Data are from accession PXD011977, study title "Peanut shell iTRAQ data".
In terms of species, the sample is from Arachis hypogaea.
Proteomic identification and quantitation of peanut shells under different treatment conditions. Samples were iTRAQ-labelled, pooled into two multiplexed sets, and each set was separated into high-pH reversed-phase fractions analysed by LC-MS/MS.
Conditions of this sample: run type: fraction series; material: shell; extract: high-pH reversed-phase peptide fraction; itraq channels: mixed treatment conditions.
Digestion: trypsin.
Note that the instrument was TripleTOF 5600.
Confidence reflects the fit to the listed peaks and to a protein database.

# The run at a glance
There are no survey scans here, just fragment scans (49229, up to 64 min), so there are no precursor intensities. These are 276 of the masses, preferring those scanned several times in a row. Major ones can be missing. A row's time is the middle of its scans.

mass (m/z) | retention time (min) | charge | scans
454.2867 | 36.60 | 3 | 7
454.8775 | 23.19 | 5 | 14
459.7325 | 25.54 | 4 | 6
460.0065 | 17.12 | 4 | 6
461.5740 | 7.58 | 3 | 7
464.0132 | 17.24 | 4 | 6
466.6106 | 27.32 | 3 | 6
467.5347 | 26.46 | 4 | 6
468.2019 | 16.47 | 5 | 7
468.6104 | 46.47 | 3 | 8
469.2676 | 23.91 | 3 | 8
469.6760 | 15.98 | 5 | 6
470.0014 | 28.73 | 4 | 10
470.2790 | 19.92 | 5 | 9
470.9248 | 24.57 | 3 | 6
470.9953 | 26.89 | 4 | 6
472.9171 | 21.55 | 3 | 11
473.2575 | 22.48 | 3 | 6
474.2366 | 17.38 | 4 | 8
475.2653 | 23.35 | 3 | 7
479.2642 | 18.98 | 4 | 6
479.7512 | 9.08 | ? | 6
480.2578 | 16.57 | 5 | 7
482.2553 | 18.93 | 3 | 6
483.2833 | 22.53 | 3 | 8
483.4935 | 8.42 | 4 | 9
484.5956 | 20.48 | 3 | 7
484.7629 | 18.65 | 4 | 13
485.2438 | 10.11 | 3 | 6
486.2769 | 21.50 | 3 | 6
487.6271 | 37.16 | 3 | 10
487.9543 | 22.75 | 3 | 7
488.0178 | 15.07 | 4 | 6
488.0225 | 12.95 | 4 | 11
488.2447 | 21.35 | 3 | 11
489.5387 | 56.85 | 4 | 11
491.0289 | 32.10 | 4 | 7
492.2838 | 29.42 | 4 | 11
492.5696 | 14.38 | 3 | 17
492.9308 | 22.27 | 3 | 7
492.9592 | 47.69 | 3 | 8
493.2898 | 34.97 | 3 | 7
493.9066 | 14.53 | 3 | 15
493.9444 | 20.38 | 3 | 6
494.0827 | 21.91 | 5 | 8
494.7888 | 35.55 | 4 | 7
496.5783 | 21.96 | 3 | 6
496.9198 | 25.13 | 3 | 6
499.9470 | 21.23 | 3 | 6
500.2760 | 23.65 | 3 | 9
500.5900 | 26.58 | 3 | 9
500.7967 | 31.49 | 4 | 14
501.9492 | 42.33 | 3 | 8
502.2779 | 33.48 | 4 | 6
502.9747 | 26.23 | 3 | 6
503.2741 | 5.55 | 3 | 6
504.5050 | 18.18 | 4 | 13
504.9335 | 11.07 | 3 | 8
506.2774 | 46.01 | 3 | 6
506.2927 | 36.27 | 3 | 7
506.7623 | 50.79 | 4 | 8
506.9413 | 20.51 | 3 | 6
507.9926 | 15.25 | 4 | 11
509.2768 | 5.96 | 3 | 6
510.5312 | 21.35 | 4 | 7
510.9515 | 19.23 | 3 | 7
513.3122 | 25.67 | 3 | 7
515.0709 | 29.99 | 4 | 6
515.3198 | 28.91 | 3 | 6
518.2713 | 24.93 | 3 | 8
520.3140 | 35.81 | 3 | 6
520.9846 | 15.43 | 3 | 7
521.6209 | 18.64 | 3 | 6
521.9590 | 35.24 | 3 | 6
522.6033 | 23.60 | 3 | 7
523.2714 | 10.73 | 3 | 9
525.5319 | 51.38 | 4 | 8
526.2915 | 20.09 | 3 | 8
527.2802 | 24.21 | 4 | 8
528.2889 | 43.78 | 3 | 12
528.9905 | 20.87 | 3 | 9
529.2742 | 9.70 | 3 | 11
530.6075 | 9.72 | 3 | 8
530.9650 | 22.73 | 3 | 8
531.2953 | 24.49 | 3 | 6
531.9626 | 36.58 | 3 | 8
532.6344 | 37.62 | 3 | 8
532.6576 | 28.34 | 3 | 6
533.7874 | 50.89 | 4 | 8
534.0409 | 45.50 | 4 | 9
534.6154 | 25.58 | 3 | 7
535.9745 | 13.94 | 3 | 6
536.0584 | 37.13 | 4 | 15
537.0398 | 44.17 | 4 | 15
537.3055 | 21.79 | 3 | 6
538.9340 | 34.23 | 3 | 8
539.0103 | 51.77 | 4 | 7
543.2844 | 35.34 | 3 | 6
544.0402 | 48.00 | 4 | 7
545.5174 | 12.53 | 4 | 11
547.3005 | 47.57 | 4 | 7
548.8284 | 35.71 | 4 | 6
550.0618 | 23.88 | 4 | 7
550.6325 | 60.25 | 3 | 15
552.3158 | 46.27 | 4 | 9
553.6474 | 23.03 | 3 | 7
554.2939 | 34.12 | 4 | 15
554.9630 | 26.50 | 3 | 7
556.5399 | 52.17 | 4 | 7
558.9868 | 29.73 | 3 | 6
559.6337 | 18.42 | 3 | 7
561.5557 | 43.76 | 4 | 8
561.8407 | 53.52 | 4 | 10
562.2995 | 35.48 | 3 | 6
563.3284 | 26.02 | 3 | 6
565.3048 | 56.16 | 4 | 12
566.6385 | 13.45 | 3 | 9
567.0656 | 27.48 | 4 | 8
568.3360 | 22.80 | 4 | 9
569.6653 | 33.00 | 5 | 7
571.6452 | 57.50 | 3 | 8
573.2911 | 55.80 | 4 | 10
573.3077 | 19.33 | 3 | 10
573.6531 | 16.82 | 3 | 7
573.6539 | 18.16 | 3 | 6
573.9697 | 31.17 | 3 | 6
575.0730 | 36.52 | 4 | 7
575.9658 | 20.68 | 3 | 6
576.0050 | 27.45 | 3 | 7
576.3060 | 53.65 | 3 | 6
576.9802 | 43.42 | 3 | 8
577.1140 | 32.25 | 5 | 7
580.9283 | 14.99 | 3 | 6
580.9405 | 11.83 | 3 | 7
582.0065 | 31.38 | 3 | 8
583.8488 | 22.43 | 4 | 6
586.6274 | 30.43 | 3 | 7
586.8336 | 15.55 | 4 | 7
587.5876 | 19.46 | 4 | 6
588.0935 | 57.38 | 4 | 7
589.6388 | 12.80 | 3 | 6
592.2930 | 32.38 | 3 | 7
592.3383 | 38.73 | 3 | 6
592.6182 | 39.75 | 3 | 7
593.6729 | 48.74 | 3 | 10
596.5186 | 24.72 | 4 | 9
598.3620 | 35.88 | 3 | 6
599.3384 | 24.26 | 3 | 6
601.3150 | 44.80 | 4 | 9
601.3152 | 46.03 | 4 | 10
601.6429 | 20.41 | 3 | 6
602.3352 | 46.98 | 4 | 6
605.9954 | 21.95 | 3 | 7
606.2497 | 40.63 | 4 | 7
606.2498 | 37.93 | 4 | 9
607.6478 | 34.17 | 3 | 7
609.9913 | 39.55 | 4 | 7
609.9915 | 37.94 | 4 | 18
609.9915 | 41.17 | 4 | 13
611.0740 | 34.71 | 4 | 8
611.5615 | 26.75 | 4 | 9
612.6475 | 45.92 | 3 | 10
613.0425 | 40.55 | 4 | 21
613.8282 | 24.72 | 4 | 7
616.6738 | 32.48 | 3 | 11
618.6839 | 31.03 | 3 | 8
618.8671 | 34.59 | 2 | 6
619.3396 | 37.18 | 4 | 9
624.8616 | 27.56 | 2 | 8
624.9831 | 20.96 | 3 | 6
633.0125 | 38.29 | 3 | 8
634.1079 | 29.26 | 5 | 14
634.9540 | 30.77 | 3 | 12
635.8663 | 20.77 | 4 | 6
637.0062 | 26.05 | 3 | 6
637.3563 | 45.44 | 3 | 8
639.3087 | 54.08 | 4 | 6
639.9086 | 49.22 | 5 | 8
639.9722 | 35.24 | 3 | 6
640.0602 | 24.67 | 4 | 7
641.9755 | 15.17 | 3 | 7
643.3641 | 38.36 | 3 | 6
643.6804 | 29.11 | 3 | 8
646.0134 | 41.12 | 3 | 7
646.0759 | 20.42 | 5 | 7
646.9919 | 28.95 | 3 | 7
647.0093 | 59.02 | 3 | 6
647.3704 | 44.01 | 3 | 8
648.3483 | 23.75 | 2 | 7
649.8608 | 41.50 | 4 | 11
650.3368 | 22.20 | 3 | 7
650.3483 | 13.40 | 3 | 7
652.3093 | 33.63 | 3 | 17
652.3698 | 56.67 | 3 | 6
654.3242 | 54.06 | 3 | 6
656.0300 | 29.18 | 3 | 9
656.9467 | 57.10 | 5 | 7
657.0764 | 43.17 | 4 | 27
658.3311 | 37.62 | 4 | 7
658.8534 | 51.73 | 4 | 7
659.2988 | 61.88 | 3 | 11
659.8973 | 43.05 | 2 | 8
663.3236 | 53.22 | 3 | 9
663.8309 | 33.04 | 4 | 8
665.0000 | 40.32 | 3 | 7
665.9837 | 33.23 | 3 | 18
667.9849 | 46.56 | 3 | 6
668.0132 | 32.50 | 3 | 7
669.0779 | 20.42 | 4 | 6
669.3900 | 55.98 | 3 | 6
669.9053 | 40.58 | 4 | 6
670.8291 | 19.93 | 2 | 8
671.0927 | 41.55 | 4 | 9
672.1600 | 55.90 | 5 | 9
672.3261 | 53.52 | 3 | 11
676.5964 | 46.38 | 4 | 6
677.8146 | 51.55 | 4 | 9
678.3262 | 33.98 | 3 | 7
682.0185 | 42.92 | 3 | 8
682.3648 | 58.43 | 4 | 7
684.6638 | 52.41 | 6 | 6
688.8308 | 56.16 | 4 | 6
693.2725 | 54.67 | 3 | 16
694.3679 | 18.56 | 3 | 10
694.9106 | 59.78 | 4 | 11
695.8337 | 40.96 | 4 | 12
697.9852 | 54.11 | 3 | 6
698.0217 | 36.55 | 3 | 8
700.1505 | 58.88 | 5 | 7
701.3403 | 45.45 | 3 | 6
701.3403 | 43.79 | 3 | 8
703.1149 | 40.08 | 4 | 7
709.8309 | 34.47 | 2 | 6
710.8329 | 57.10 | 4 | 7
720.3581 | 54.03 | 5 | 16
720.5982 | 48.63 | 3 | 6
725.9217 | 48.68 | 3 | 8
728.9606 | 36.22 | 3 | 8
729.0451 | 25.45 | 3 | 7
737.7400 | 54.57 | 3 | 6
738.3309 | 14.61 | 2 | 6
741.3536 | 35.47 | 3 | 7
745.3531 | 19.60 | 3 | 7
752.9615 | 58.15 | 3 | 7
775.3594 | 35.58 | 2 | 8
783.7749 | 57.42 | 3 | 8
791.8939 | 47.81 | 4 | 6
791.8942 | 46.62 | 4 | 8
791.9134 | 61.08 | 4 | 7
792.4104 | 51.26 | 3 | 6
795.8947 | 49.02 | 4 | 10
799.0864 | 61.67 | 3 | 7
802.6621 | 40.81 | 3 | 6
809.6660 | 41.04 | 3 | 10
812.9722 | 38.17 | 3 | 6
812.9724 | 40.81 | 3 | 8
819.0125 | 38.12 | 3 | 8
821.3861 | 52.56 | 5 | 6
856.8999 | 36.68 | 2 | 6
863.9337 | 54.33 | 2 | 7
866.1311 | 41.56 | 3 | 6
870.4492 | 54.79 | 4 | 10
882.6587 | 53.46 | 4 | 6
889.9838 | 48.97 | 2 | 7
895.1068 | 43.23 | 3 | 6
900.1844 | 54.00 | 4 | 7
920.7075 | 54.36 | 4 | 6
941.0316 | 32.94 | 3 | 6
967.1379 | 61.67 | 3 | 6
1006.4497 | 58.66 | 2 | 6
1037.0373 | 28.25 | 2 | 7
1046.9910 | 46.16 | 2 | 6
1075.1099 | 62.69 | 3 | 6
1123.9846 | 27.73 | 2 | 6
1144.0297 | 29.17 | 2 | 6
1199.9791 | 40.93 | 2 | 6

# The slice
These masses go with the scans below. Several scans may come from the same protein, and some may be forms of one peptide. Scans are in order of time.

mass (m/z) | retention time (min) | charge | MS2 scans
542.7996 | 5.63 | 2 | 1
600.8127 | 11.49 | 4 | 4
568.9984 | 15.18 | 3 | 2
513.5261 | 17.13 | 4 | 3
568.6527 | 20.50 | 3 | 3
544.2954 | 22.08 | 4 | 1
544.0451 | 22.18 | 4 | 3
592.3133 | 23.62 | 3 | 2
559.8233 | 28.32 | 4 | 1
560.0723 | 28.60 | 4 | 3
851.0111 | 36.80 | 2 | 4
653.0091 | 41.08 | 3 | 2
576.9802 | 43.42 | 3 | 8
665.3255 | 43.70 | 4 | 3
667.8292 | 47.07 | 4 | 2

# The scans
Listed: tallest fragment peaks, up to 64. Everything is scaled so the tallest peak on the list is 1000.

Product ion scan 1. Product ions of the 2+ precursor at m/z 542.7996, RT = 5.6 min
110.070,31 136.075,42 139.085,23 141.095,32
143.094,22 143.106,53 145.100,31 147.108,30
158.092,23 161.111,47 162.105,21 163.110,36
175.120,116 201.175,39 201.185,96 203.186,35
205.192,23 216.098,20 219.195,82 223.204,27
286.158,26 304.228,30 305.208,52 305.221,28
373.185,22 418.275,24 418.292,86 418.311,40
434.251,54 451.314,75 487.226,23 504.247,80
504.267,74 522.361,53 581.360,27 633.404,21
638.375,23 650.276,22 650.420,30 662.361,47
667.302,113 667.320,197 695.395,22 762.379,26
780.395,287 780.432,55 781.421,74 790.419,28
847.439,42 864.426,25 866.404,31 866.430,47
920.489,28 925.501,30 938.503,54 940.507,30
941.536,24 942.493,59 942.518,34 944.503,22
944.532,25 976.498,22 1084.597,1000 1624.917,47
Assignments:
y(1) +R	175.120
y(5)	504.247
y(6) +Y	667.302
b(1) +(itraq8)-I	418.292
b(2) +Y	581.360
b(3) +G	638.375
b(4) +G	695.395
y(1)-NH3	158.092
y(3)-NH3	373.185
y(5)-NH3	487.226
y(6)-NH3	650.276
parent	1084.597
imm Y	136.075
cleaved tag	305.208
Peptide: (itraq8)-IYGGSQR, 99%

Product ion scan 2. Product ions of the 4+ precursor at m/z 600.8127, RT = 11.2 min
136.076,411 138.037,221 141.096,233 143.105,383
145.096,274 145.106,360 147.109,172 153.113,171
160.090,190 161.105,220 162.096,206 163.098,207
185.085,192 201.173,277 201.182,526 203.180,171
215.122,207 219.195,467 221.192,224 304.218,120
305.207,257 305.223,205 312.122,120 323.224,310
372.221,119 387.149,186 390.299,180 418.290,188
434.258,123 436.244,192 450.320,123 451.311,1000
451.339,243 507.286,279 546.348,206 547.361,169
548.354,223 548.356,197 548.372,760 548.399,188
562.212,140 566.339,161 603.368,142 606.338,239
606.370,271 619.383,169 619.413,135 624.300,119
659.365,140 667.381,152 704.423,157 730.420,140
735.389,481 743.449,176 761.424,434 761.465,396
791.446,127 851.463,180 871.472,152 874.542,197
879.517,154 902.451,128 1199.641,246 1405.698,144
Assignments:
y(1) +K(itraq8)	451.311
y(2) +P	548.372
y(3) +A	619.413
b(1) +(itraq8)-L	418.290
b(2) +Q	546.348
b(3) +G	603.368
b(4) +T	704.423
b(5) +G	761.465
b(6) +I	874.542
b(5)-H2O	743.449
a(1)	390.299
cleaved tag	305.207
Peptide: (itraq8)-LQGTGISSGSSDGAATSAPK(itraq8), 90%

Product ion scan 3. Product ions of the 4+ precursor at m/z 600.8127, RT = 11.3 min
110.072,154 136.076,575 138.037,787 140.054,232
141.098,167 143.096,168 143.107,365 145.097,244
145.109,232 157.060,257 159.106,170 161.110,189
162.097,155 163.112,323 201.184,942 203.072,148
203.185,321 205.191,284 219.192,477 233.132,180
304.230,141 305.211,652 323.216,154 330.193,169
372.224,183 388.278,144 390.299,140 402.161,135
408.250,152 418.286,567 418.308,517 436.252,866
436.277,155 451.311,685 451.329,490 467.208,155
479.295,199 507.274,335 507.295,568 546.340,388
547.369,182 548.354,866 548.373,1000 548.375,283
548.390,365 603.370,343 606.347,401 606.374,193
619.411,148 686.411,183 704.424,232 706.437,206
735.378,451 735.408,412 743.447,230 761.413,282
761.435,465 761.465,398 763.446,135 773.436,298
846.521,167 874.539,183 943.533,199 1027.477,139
The same precursor as scan 2 and at about the same time. Recurring here: that scan's b(1), b(2), b(3), b(4), b(6), y(1), y(2) and y(3).
Assignments:
y(1) +K(itraq8)	451.311
y(2) +P	548.373
y(3) +A	619.411
y(4) +S	706.437
b(1) +(itraq8)-L	418.286
b(2) +Q	546.340
b(3) +G	603.370
b(4) +T	704.424
b(5) +G	761.435
b(6) +I	874.539
b(4)-H2O	686.411
b(5)-H2O	743.447
b(7)-H2O	943.533
a(1)	390.299
a(6)	846.521
cleaved tag	305.211
Peptide: (itraq8)-LQGTGISSGSSDGAATSAPK(itraq8), 99%

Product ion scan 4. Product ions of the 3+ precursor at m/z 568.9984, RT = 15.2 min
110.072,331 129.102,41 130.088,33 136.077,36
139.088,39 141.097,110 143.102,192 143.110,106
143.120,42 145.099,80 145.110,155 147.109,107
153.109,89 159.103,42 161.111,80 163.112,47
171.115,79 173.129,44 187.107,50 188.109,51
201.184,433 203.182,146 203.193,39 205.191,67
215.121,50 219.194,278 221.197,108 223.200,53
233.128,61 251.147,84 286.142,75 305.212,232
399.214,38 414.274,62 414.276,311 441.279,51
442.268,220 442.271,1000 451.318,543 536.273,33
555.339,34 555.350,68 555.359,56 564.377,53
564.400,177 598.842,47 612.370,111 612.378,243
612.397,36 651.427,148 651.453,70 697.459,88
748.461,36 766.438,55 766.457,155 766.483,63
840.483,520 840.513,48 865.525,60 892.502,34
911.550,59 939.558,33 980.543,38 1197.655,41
Assignments:
y(1) +K(itraq8)	451.318
y(2) +I	564.400
y(3) +S	651.427
b(1) +(itraq8)-H	442.271
b(2) +I	555.359
b(3) +G	612.378
b(5) +ID	840.483
b(6) +V	939.558
y(4)-NH3	748.461
a(1)	414.276
a(6)	911.550
internal IG-CO	143.120
internal IG	171.115
internal GID	286.142
imm H	110.072
cleaved tag	305.212
Peptide: (itraq8)-HIGIDVNSIK(itraq8) with an M+1 precursor, 75% / (itraq8)-HIGIDTEALK(itraq8), 10%
More than one sequence is compatible with the scan.

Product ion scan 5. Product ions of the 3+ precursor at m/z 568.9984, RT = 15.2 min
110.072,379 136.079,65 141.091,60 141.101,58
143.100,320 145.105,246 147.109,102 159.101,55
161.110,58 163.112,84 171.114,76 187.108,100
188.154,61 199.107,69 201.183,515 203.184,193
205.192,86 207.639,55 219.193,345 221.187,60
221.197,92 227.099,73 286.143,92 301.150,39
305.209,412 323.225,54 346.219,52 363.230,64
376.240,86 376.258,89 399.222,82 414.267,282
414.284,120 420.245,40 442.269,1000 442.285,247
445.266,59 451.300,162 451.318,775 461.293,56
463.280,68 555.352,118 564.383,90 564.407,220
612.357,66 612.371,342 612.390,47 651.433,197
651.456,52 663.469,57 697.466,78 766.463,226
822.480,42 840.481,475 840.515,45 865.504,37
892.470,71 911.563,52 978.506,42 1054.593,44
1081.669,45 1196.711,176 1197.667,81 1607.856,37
Assignments:
y(1) +K(itraq8)	451.318
y(2) +I	564.407
y(3) +S	651.433
b(1) +(itraq8)-H	442.269
b(2) +I	555.352
b(3) +G	612.371
b(4) 2+ +I	363.230
b(5) +D	840.481
b(5)-H2O	822.480
a(1)	414.284
internal GID	286.143
internal VNS	301.150
internal IGID	399.222
imm H	110.072
cleaved tag	305.209
Peptide: (itraq8)-HIGIDVNSIK(itraq8) with an M+1 precursor, 85% / (itraq8)-HIGIDTEALK(itraq8), 5%
More than one sequence is compatible with the scan.

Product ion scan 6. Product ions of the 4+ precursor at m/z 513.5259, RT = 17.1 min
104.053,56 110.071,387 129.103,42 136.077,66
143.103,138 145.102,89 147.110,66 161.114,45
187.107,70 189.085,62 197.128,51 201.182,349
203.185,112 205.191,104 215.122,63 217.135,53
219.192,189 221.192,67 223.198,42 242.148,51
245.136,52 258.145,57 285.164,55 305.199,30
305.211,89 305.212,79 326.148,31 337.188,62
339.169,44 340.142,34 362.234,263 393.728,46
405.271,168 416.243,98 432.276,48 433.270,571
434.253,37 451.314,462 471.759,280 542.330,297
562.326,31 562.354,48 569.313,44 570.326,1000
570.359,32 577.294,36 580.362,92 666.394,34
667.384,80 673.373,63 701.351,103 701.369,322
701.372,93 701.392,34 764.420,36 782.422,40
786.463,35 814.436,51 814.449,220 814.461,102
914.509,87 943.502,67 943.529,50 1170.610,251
Assignments:
y(1) +K(itraq8)	451.314
y(2) +E	580.362
y(3) +S	667.384
y(4) +D	782.422
b(1) +(itraq8)-G	362.234
b(2) +A	433.270
b(3) +H	570.326
b(4) +M	701.372
b(5) +L	814.449
b(6) 2+ +Q	471.759
b(8) +ID	1170.610
y(2)-H2O	562.354
y(4)-H2O	764.420
b(8)-NH3 2+	577.294
a(2)	405.271
a(3)	542.330
a(4)	673.373
a(5)	786.463
internal LQ	242.148
internal AHM	340.142
imm M	104.053
imm H	110.071
cleaved tag	305.212
Peptide: (itraq8)-GAHMLQIDVDSEK(itraq8), 99%

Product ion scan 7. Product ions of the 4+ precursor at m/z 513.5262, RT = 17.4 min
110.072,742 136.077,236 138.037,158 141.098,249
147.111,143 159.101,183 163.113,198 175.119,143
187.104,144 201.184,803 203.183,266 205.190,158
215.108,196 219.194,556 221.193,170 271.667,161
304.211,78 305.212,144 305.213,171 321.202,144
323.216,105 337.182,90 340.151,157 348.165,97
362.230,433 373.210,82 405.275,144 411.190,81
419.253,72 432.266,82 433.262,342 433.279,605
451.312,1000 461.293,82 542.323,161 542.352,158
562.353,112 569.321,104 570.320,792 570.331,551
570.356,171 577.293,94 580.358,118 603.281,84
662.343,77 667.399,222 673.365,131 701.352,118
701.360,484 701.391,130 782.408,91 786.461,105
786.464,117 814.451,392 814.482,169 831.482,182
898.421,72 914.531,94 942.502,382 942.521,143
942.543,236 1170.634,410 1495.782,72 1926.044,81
Same precursor as scan 6 and at about the same time. Shared peaks include that scan's b(3), b(4), b(5), b(8), y(1), y(2), y(3) and y(4).
Assignments:
y(1) +K(itraq8)	451.312
y(2) +E	580.358
y(3) +S	667.399
y(4) +D	782.408
b(1) +(itraq8)-G	362.230
b(2) +A	433.279
b(3) +H	570.331
b(4) +M	701.360
b(5) +L	814.451
b(6) +Q	942.521
b(8) +ID	1170.634
y(2)-H2O	562.353
b(8)-NH3 2+	577.293
a(2)	405.275
a(3)	542.323
a(4)	673.365
a(5)	786.461
imm H	110.072
cleaved tag	305.212
Peptide: (itraq8)-GAHMLQIDVDSEK(itraq8), 99%

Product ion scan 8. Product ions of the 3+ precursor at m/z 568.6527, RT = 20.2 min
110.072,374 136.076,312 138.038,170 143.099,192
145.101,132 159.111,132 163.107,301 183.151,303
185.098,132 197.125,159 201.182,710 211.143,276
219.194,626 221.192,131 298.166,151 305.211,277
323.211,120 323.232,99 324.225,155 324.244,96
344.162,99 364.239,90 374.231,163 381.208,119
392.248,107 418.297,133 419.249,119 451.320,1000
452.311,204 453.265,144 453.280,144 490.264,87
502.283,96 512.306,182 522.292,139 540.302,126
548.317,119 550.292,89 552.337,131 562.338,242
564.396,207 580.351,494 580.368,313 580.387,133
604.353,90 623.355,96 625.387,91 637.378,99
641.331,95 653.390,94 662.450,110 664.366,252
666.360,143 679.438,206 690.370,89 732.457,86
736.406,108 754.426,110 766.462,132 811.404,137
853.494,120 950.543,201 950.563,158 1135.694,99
Assignments:
y(1) +K(itraq8)	451.320
y(2) +E	580.368
y(3) +V	679.438
y(4) +S	766.462
y(5) +S	853.494
y(6) +P	950.543
y(7) 2+ +E	540.302
y(9) 2+ +LL	653.390
b(5)	512.306
b(6) +L	625.387
b(7) +E	754.426
y(2)-H2O	562.338
b(2)-H2O	197.125
b(4)-H2O	381.208
b(7)-H2O	736.406
internal PLL	324.225
internal PLLE	453.265
cleaved tag	305.211
Peptide: ITSPLLEPSSVEK(itraq8), 99%

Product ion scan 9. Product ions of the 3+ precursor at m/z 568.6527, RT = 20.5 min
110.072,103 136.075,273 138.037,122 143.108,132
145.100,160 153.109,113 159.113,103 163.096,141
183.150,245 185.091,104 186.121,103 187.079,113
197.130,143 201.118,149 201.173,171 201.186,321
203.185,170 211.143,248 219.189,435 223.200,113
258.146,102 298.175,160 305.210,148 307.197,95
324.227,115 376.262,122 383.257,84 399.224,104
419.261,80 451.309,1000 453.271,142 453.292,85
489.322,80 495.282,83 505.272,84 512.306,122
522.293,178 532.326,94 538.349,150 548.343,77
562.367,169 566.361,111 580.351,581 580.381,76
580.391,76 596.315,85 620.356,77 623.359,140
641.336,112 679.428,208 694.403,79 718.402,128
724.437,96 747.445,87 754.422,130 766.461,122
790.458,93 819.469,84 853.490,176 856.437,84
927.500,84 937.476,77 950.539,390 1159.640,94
The same precursor as scan 8 and at about the same time. The peaks in common include that scan's b(5), b(7), y(1), y(3), y(4), y(5) and y(6).
Assignments:
y(1) +K(itraq8)	451.309
y(2) +E	580.351
y(3) +V	679.428
y(4) +S	766.461
y(5) +S	853.490
y(6) +P	950.539
b(4)	399.224
b(5) +L	512.306
b(7) +LE	754.422
b(2)-H2O	197.130
internal SPL	298.175
internal PLL	324.227
internal PLLE	453.271
cleaved tag	305.210
Peptide: ITSPLLEPSSVEK(itraq8), 99%

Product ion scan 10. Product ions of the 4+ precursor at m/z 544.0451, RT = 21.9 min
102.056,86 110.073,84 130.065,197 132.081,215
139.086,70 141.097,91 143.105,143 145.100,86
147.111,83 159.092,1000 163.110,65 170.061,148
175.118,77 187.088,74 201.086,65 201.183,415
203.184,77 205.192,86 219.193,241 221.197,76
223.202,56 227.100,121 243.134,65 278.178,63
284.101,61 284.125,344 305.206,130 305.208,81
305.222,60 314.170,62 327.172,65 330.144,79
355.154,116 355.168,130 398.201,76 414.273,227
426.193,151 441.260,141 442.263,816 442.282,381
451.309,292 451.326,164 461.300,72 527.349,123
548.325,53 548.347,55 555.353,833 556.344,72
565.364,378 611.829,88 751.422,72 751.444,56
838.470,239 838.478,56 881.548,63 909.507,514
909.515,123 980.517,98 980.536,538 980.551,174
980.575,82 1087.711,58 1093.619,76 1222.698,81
Assignments:
y(1) +K(itraq8)	451.326
y(2) +N	565.364
y(3) +W	751.444
b(1) +(itraq8)-H	442.263
b(2) +I	555.353
b(2) 2+	278.178
b(5) +PEG	838.470
b(6) +A	909.507
b(7) +A	980.551
b(8) +L	1093.619
b(9) +E	1222.698
b(9) 2+	611.829
y(2)-NH3	548.325
a(1)	414.273
a(2)	527.349
internal EA	201.086
internal PE	227.100
internal LE	243.134
internal PEG	284.125
internal ALE	314.170
internal PEGA	355.154
internal PEGAA	426.193
imm E	102.056
imm H	110.073
imm W	159.092
cleaved tag	305.208
Peptide: (itraq8)-HIPEGAALEAEWNK(itraq8), 99%

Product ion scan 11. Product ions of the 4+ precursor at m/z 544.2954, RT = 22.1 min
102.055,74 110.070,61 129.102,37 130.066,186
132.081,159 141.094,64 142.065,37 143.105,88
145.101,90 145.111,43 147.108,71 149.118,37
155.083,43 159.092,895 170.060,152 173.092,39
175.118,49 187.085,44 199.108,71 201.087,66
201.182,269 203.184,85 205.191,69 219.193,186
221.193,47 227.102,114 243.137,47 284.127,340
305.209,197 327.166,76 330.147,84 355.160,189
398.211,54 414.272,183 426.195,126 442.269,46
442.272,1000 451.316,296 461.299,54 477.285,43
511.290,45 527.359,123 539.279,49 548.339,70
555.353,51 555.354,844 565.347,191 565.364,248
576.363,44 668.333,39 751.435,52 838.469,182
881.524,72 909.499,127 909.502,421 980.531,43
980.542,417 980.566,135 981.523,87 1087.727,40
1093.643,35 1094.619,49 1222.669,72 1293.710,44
Assignments:
y(1) +K(itraq8)	451.316
y(2) +N	565.364
y(3) +W	751.435
b(1) +(itraq8)-H	442.272
b(2) +I	555.354
b(5) +PEG	838.469
b(6) +A	909.502
b(7) +A	980.542
b(8) +L	1093.643
b(9) +E	1222.669
b(10) +A	1293.710
y(2)-NH3	548.339
a(1)	414.272
a(2)	527.359
internal EA-CO	173.092
internal PE-CO	199.108
internal EA	201.087
internal PE	227.102
internal LE	243.137
internal PEG	284.127
internal PEGA	355.160
internal PEGAA	426.195
internal PEGAAL	539.279
imm E	102.055
imm H	110.070
imm W	159.092
cleaved tag	305.209
Peptide: (itraq8)-HIPEGAALEAEWNK(itraq8) with an M+1 precursor, 90%

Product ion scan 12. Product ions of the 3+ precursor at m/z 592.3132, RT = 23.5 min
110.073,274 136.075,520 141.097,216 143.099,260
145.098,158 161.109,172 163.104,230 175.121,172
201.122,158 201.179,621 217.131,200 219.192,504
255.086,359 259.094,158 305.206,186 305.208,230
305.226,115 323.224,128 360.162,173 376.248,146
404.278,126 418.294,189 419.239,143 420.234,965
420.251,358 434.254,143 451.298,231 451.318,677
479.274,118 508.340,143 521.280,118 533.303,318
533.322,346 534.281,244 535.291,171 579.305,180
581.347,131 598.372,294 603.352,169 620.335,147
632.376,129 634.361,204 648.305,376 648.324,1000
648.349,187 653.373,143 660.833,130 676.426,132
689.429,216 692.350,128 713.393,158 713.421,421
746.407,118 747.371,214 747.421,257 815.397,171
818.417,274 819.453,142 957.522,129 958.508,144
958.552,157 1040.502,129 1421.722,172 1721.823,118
Assignments:
y(1) +K(itraq8)	451.318
y(2) +F	598.372
y(3) +D	713.421
y(5) +PF	957.522
y(5) 2+	479.274
b(1) +(itraq8)-D	420.234
b(2) +N	534.281
b(3) +N	648.324
b(4) +V	747.371
b(5) +A	818.417
y(2)-NH3	581.347
a(3)	620.335
cleaved tag	305.208
b(2) M+1	535.291
Peptide: (itraq8)-DNNVAPFDFK(itraq8), 99%

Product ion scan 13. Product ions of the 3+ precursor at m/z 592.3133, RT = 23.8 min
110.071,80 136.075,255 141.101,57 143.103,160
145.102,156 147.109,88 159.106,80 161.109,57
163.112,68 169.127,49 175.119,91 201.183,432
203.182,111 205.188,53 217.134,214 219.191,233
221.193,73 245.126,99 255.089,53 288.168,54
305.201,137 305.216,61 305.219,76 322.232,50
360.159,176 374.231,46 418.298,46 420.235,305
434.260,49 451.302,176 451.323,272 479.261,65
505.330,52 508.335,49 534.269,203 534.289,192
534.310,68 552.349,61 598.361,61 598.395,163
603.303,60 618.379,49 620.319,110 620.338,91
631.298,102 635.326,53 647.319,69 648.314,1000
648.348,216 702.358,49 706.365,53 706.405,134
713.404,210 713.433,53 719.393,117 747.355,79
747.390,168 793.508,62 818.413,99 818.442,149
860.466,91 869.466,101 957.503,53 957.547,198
The same precursor as scan 12 and at about the same time. Recurring here: that scan's b(1), b(2), b(3), y(1) and y(3).
Assignments:
y(1) +K(itraq8)	451.323
y(2) +F	598.395
y(3) +D	713.404
y(4) +F	860.466
y(5) +P	957.547
y(5) 2+	479.261
b(1) +(itraq8)-D	420.235
b(2) +N	534.289
b(3) +N	648.314
b(4) +V	747.390
b(5) +A	818.442
b(3)-NH3	631.298
a(3)	620.338
a(4)	719.393
internal PFD	360.159
cleaved tag	305.216
Peptide: (itraq8)-DNNVAPFDFK(itraq8), 99%

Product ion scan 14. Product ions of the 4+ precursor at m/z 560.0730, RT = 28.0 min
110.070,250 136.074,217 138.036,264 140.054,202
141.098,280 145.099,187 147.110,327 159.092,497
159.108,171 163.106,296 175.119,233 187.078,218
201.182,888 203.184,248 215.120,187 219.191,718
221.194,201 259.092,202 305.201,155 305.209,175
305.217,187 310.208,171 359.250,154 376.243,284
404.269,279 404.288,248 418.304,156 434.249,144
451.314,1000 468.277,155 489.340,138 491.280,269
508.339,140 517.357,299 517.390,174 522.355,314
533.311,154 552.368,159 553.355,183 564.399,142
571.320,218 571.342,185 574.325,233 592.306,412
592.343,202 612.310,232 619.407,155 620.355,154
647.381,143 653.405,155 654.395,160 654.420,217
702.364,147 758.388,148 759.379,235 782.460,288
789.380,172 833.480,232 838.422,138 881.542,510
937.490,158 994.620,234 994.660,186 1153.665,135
Assignments:
y(1) +K(itraq8)	451.314
y(2) +T	552.368
y(3) +T	653.405
y(12) 3+	574.325
b(1) +(itraq8)-V	404.288
b(2) +L	517.357
b(3) +H	654.420
b(4) +Q	782.460
b(5) +V	881.542
b(6) +L	994.620
imm H	110.070
cleaved tag	305.209
Peptide: (itraq8)-VLHQVLLNN(deam)FTTTK(itraq8), 35% / (itraq8)-VLHQVLLNNFTTTK(itraq8) with an M+1 precursor, 25% / (itraq8)-VLHQVLLN(deam)NFTTTK(itraq8), 25%
The extra dalton could be deamidation or an isotope peak.

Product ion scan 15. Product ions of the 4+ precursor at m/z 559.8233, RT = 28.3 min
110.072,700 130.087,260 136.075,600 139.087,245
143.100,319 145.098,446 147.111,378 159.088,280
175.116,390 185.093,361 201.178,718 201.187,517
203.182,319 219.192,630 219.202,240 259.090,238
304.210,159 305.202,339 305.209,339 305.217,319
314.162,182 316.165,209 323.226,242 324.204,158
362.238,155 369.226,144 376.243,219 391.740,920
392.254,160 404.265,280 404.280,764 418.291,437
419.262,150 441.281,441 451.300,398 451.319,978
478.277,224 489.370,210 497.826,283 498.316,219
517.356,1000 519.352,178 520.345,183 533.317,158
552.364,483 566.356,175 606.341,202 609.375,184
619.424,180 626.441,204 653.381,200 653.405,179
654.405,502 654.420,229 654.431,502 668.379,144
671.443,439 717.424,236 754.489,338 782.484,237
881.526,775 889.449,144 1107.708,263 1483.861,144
Assignments:
y(1) +K(itraq8)	451.319
y(2) +T	552.364
y(3) +T	653.405
y(4) +T	754.489
b(1) +(itraq8)-V	404.280
b(2) +L	517.356
b(3) +H	654.420
b(4) +Q	782.484
b(4) 2+	391.740
b(5) +V	881.526
b(5) 2+	441.281
b(6) 2+ +L	497.826
b(7) +L	1107.708
y(4)-NH3 2+	369.226
a(2)	489.370
a(3)	626.441
internal LHQV	478.277
imm H	110.072
cleaved tag	305.209
Peptide: (itraq8)-VLHQVLLNNFTTTK(itraq8), 99%

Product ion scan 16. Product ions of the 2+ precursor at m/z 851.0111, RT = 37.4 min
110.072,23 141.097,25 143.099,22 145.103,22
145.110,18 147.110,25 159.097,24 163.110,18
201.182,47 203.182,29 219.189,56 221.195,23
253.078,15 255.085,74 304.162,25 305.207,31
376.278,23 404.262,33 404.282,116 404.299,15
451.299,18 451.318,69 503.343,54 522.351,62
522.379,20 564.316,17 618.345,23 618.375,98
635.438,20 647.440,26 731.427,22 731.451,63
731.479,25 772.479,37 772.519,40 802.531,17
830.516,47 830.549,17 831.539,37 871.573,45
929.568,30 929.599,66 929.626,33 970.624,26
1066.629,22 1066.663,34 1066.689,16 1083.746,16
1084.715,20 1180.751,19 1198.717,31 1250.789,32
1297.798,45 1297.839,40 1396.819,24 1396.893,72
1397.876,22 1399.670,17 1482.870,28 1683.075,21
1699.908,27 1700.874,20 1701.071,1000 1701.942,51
Assignments:
y(1) +K(itraq8)	451.318
y(4) +HPS	772.479
y(9)	1297.798
b(1) +(itraq8)-V	404.282
b(6)	929.568
b(7) +H	1066.629
y(3)-NH3	618.375
a(1)	376.278
imm H	110.072
cleaved tag	305.207
Peptide: (itraq8)-VAFPPLHPSK(itraq8), 60% / something unlisted, 40%

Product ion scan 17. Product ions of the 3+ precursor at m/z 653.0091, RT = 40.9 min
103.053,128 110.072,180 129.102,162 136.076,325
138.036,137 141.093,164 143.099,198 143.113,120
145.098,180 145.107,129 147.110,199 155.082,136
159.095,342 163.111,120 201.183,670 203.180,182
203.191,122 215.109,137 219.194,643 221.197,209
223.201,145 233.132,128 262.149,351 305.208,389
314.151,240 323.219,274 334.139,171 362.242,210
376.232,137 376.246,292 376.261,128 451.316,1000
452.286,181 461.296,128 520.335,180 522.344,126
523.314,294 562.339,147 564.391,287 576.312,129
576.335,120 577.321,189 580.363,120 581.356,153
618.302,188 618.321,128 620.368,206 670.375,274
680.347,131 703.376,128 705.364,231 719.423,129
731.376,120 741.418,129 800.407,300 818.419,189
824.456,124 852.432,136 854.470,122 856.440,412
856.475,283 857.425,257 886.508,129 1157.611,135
Assignments:
y(1) +K(itraq8)	451.316
y(2) +I	564.391
b(1) +(itraq8)-A	376.246
b(2) +F	523.314
b(3) +F	670.375
b(4) +A	741.418
b(5) +D	856.440
internal FAD	334.139
cleaved tag	305.208
Peptide: (itraq8)-AFFADFATAM(ox)IK(itraq8), 99%

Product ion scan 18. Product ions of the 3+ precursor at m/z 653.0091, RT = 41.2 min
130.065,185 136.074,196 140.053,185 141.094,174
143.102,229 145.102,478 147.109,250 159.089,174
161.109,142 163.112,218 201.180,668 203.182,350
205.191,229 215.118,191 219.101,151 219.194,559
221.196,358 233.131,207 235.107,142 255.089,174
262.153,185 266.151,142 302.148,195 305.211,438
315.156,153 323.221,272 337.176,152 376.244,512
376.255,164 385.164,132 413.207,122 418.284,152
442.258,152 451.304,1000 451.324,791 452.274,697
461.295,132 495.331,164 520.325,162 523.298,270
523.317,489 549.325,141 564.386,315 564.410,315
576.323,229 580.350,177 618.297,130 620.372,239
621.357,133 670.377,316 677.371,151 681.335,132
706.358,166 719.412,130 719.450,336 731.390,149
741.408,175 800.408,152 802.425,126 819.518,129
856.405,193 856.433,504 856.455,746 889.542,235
The same precursor as scan 17 and at about the same time. The peaks in common include scan 17's b(1), b(2), b(3), b(4), b(5) and y(1).
Assignments:
y(1) +K(itraq8)	451.324
y(2) +I	564.410
y(5) 2+ +TAM(ox)	442.258
b(1) +(itraq8)-A	376.255
b(2) +F	523.317
b(3) +F	670.377
b(4) +A	741.408
b(5) +D	856.455
y(5)-CH4SO	819.518
a(2)	495.331
cleaved tag	305.211
Peptide: (itraq8)-AFFADFATAM(ox)IK(itraq8), 99%

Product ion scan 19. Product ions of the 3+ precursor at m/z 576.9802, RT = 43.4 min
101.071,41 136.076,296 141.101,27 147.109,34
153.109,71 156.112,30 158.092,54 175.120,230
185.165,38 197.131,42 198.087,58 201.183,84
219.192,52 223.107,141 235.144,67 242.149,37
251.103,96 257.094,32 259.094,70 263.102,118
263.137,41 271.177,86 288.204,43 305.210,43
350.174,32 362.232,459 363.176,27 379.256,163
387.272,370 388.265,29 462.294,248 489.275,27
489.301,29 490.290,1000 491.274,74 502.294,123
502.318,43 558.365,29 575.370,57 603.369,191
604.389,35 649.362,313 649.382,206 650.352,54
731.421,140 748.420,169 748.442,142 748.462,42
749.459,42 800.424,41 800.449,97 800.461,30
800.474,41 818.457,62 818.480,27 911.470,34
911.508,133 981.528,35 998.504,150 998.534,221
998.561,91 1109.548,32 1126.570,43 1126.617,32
Assignments:
y(1) +R	175.120
y(2) +I	288.204
y(3) +V	387.272
y(4) +D	502.294
y(5) +F	649.362
y(6) +V	748.442
y(7) +Y	911.508
y(8) +S	998.534
y(9) +Q	1126.570
b(1) +(itraq8)-G	362.232
b(2) +Q	490.290
b(3) +I	603.369
b(4) +Q	731.421
b(5) +S	818.457
b(6) +Y	981.528
y(1)-NH3	158.092
y(2)-NH3	271.177
y(8)-NH3 2+	491.274
y(9)-NH3	1109.548
b(5)-H2O	800.461
a(2)	462.294
a(3)	575.370
internal SY-CO	223.107
internal YV-CO	235.144
internal QI	242.149
internal SY	251.103
internal FD	263.102
internal YV	263.137
internal SYV	350.174
imm Q	101.071
imm Y	136.076
cleaved tag	305.210
Peptide: (itraq8)-GQIQSYVFDVIR, 99%

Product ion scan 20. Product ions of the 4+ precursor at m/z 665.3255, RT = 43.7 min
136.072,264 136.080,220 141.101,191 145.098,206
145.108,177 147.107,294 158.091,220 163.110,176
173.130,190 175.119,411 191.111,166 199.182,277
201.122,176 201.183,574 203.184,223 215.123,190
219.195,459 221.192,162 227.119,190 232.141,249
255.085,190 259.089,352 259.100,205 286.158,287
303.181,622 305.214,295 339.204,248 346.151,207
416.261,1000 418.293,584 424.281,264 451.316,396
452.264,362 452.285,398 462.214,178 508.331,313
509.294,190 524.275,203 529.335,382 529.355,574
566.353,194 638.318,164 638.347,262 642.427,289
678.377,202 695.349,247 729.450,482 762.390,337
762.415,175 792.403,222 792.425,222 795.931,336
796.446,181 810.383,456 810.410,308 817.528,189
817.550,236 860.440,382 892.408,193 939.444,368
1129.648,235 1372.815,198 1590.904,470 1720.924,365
Assignments:
y(1) +R	175.119
y(2) +G	232.141
y(3) +A	303.181
y(4) +I	416.261
y(5) +L	529.355
y(6) +L	642.427
y(7) +S	729.450
y(11)	1129.648
y(13) +SR	1372.815
y(15) +SM	1590.904
y(15) 2+	795.931
y(16) 2+ +E	860.440
b(1) +(itraq8)-F	452.285
b(2) +G	509.294
b(3) +E	638.347
b(4) +G	695.349
b(5) +D	810.383
b(6) +E	939.444
y(1)-NH3	158.091
y(3)-NH3	286.158
y(13)-NH3 2+	678.377
b(5)-H2O	792.403
a(1)	424.281
internal SL-CO	173.130
internal SL	201.122
internal EE	259.089
internal SMSR	462.214
cleaved tag	305.214
y(15) 2+ M+1	796.446
Peptide: (itraq8)-FGEGDEESMSRPFGVSLLIAGR, 99%

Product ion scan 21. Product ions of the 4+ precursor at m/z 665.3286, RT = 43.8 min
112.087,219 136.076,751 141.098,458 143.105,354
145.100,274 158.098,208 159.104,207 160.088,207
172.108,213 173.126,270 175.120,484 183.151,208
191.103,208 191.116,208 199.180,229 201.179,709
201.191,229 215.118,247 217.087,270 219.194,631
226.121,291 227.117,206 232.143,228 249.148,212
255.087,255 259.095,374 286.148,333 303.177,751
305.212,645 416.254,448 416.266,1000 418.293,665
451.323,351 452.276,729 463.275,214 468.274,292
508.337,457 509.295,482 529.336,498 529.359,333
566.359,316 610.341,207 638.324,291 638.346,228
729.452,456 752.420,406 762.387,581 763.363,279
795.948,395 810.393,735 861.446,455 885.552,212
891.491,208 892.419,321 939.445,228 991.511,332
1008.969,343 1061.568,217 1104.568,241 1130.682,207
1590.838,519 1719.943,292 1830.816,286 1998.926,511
The same precursor as scan 20 and at about the same time. Recurring here: that scan's b(5), b(6), y(1), y(2), y(3), y(4), y(7) and y(15) 2+.
Assignments:
y(1) +R	175.120
y(2) +G	232.143
y(3) +A	303.177
y(4) +I	416.266
y(5) +L	529.336
y(7) +SL	729.452
y(9) +GV	885.552
y(14) 2+	752.420
y(15) +S	1590.838
y(15) 2+	795.948
y(16) +E	1719.943
b(1) +(itraq8)-F	452.276
b(2) +G	509.295
b(3) +E	638.346
b(5) +GD	810.393
b(6) +E	939.445
b(14)	1830.816
b(16) 2+ +VS	1008.969
y(1)-NH3	158.098
y(2)-NH3	215.118
y(3)-NH3	286.148
b(16)-H2O	1998.926
a(3)	610.341
internal EE	259.095
imm R-NH3	112.087
cleaved tag	305.212
Peptide: (itraq8)-FGEGDEESMSRPFGVSLLIAGR, 99%

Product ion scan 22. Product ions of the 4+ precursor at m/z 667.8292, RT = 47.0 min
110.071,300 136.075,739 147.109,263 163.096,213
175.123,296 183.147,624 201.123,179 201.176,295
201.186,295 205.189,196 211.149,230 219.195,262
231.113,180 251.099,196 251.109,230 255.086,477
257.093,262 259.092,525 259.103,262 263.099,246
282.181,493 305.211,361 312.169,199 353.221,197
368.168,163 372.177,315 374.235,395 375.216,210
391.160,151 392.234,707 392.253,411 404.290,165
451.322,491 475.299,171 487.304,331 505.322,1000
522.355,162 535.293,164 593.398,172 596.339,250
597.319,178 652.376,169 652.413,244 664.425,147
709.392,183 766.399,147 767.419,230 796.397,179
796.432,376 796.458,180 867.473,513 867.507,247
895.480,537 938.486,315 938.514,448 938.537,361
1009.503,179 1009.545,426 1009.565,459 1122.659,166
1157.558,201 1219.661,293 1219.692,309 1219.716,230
Assignments:
y(1) +R	175.123
y(2) +H	312.169
y(5) +GQV	596.339
y(6) +L	709.392
y(7) +S	796.432
y(8) +A	867.473
y(9) +A	938.514
y(10) +A	1009.545
y(11) +I	1122.659
y(12) +P	1219.692
b(1) +(itraq8)-S	392.253
b(2) +I	505.322
b(3) +F	652.413
b(4) +D	767.419
b(5) +Q	895.480
b(7) +FD	1157.558
b(2)-H2O	487.304
internal PIA	282.181
internal PIAA	353.221
internal FDQ	391.160
imm H	110.071
imm Y	136.075
cleaved tag	305.211
Peptide: (itraq8)-SIFDQFDYEPIAAASLGQVHR, 99%

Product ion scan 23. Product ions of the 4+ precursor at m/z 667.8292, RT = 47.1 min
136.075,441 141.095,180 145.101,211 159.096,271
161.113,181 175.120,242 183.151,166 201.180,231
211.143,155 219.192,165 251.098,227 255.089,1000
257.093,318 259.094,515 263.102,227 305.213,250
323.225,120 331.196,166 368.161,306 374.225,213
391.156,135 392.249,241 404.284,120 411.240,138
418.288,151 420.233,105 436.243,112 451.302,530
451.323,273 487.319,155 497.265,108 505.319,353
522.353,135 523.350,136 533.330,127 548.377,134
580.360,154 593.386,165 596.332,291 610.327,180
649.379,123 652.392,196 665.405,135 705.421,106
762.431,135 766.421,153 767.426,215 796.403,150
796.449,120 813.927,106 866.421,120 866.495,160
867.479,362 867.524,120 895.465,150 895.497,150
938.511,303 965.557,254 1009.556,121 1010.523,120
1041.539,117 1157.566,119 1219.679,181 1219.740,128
Same precursor as scan 22 and at about the same time. Recurring here: that scan's b(7), y(1), y(5), y(7), y(8), y(9), y(10) and y(12).
Assignments:
y(1) +R	175.120
y(3) +VH	411.240
y(5) +GQ	596.332
y(7) +SL	796.449
y(8) +A	867.479
y(9) +A	938.511
y(10) +A	1009.556
y(12) +PI	1219.679
y(12) 2+	610.327
y(15) 2+ +DYE	813.927
b(1) +(itraq8)-S	392.249
b(2) +I	505.319
b(3) +F	652.392
b(4) +D	767.426
b(5) +Q	895.497
b(7) +FD	1157.566
b(2)-H2O	487.319
internal FDQ	391.156
imm Y	136.075
cleaved tag	305.213
Peptide: (itraq8)-SIFDQFDYEPIAAASLGQVHR, 99%

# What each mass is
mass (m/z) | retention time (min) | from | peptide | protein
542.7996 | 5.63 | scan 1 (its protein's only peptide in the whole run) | (itraq8)-IYGGSQR | a variant or close relative of 40S ribosomal protein (A0A445DAE7) (rests on one peptide)
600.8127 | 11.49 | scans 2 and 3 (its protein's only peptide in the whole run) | (itraq8)-LQGTGISSGSSDGAATSAPK(itraq8) | Translation machinery-associated protein 22 (A0A445A2A0) (rests on one peptide)
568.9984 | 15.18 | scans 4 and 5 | (itraq8)-HIGIDVNSIK(itraq8) with an M+1 precursor | -
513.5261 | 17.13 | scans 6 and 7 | (itraq8)-GAHMLQIDVDSEK(itraq8) | Methanethiol oxidase (A0A444ZBQ0)
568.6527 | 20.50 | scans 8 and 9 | ITSPLLEPSSVEK(itraq8) | Proteasome subunit alpha type (A0A6B9VCC4)
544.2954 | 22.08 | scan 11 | (itraq8)-HIPEGAALEAEWNK(itraq8) with an M+1 precursor | transketolase (A0A445EA33)
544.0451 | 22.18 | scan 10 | (itraq8)-HIPEGAALEAEWNK(itraq8) | transketolase (A0A445EA33)
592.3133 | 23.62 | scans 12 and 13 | (itraq8)-DNNVAPFDFK(itraq8) | a variant or close relative of Peroxidase (A0A444YBL7)
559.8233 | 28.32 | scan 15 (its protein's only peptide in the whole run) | (itraq8)-VLHQVLLNNFTTTK(itraq8) | Glycosyltransferase (A0A445CWL7) (rests on one peptide)
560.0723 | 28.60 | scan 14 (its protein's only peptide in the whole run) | (itraq8)-VLHQVLLNN(deam)FTTTK(itraq8) (uncertain) | Glycosyltransferase (A0A445CWL7) (rests on one peptide)
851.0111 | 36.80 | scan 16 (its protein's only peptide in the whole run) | (itraq8)-VAFPPLHPSK(itraq8) (uncertain) | DUF7733 domain-containing protein (A0A444XX98), if the peptide is right (rests on one peptide)
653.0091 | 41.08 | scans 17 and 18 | (itraq8)-AFFADFATAM(ox)IK(itraq8) | Peroxidase (A0A444YBL7)
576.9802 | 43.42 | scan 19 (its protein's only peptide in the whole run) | (itraq8)-GQIQSYVFDVIR | Band 7 domain-containing protein (A0A444X7Z1) (rests on one peptide)
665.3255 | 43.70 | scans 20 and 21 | (itraq8)-FGEGDEESMSRPFGVSLLIAGR | Proteasome subunit alpha type (A0A6B9VCC4)
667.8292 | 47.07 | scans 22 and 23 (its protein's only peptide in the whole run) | (itraq8)-SIFDQFDYEPIAAASLGQVHR | ABC1 atypical kinase-like domain-containing protein (A0A445DS56) (rests on one peptide)

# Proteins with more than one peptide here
- Scans 8, 9, 20 and 21: 2 peptides of Proteasome subunit alpha type (DS421_19g670910, A0A6B9VCC4). These scans cover residues 54-66 and 123-144 of its 237 residues.
- Scans 12, 13, 17 and 18: 2 peptides of Peroxidase (Ahy_B07g087267, A0A444YBL7) or of its close relatives.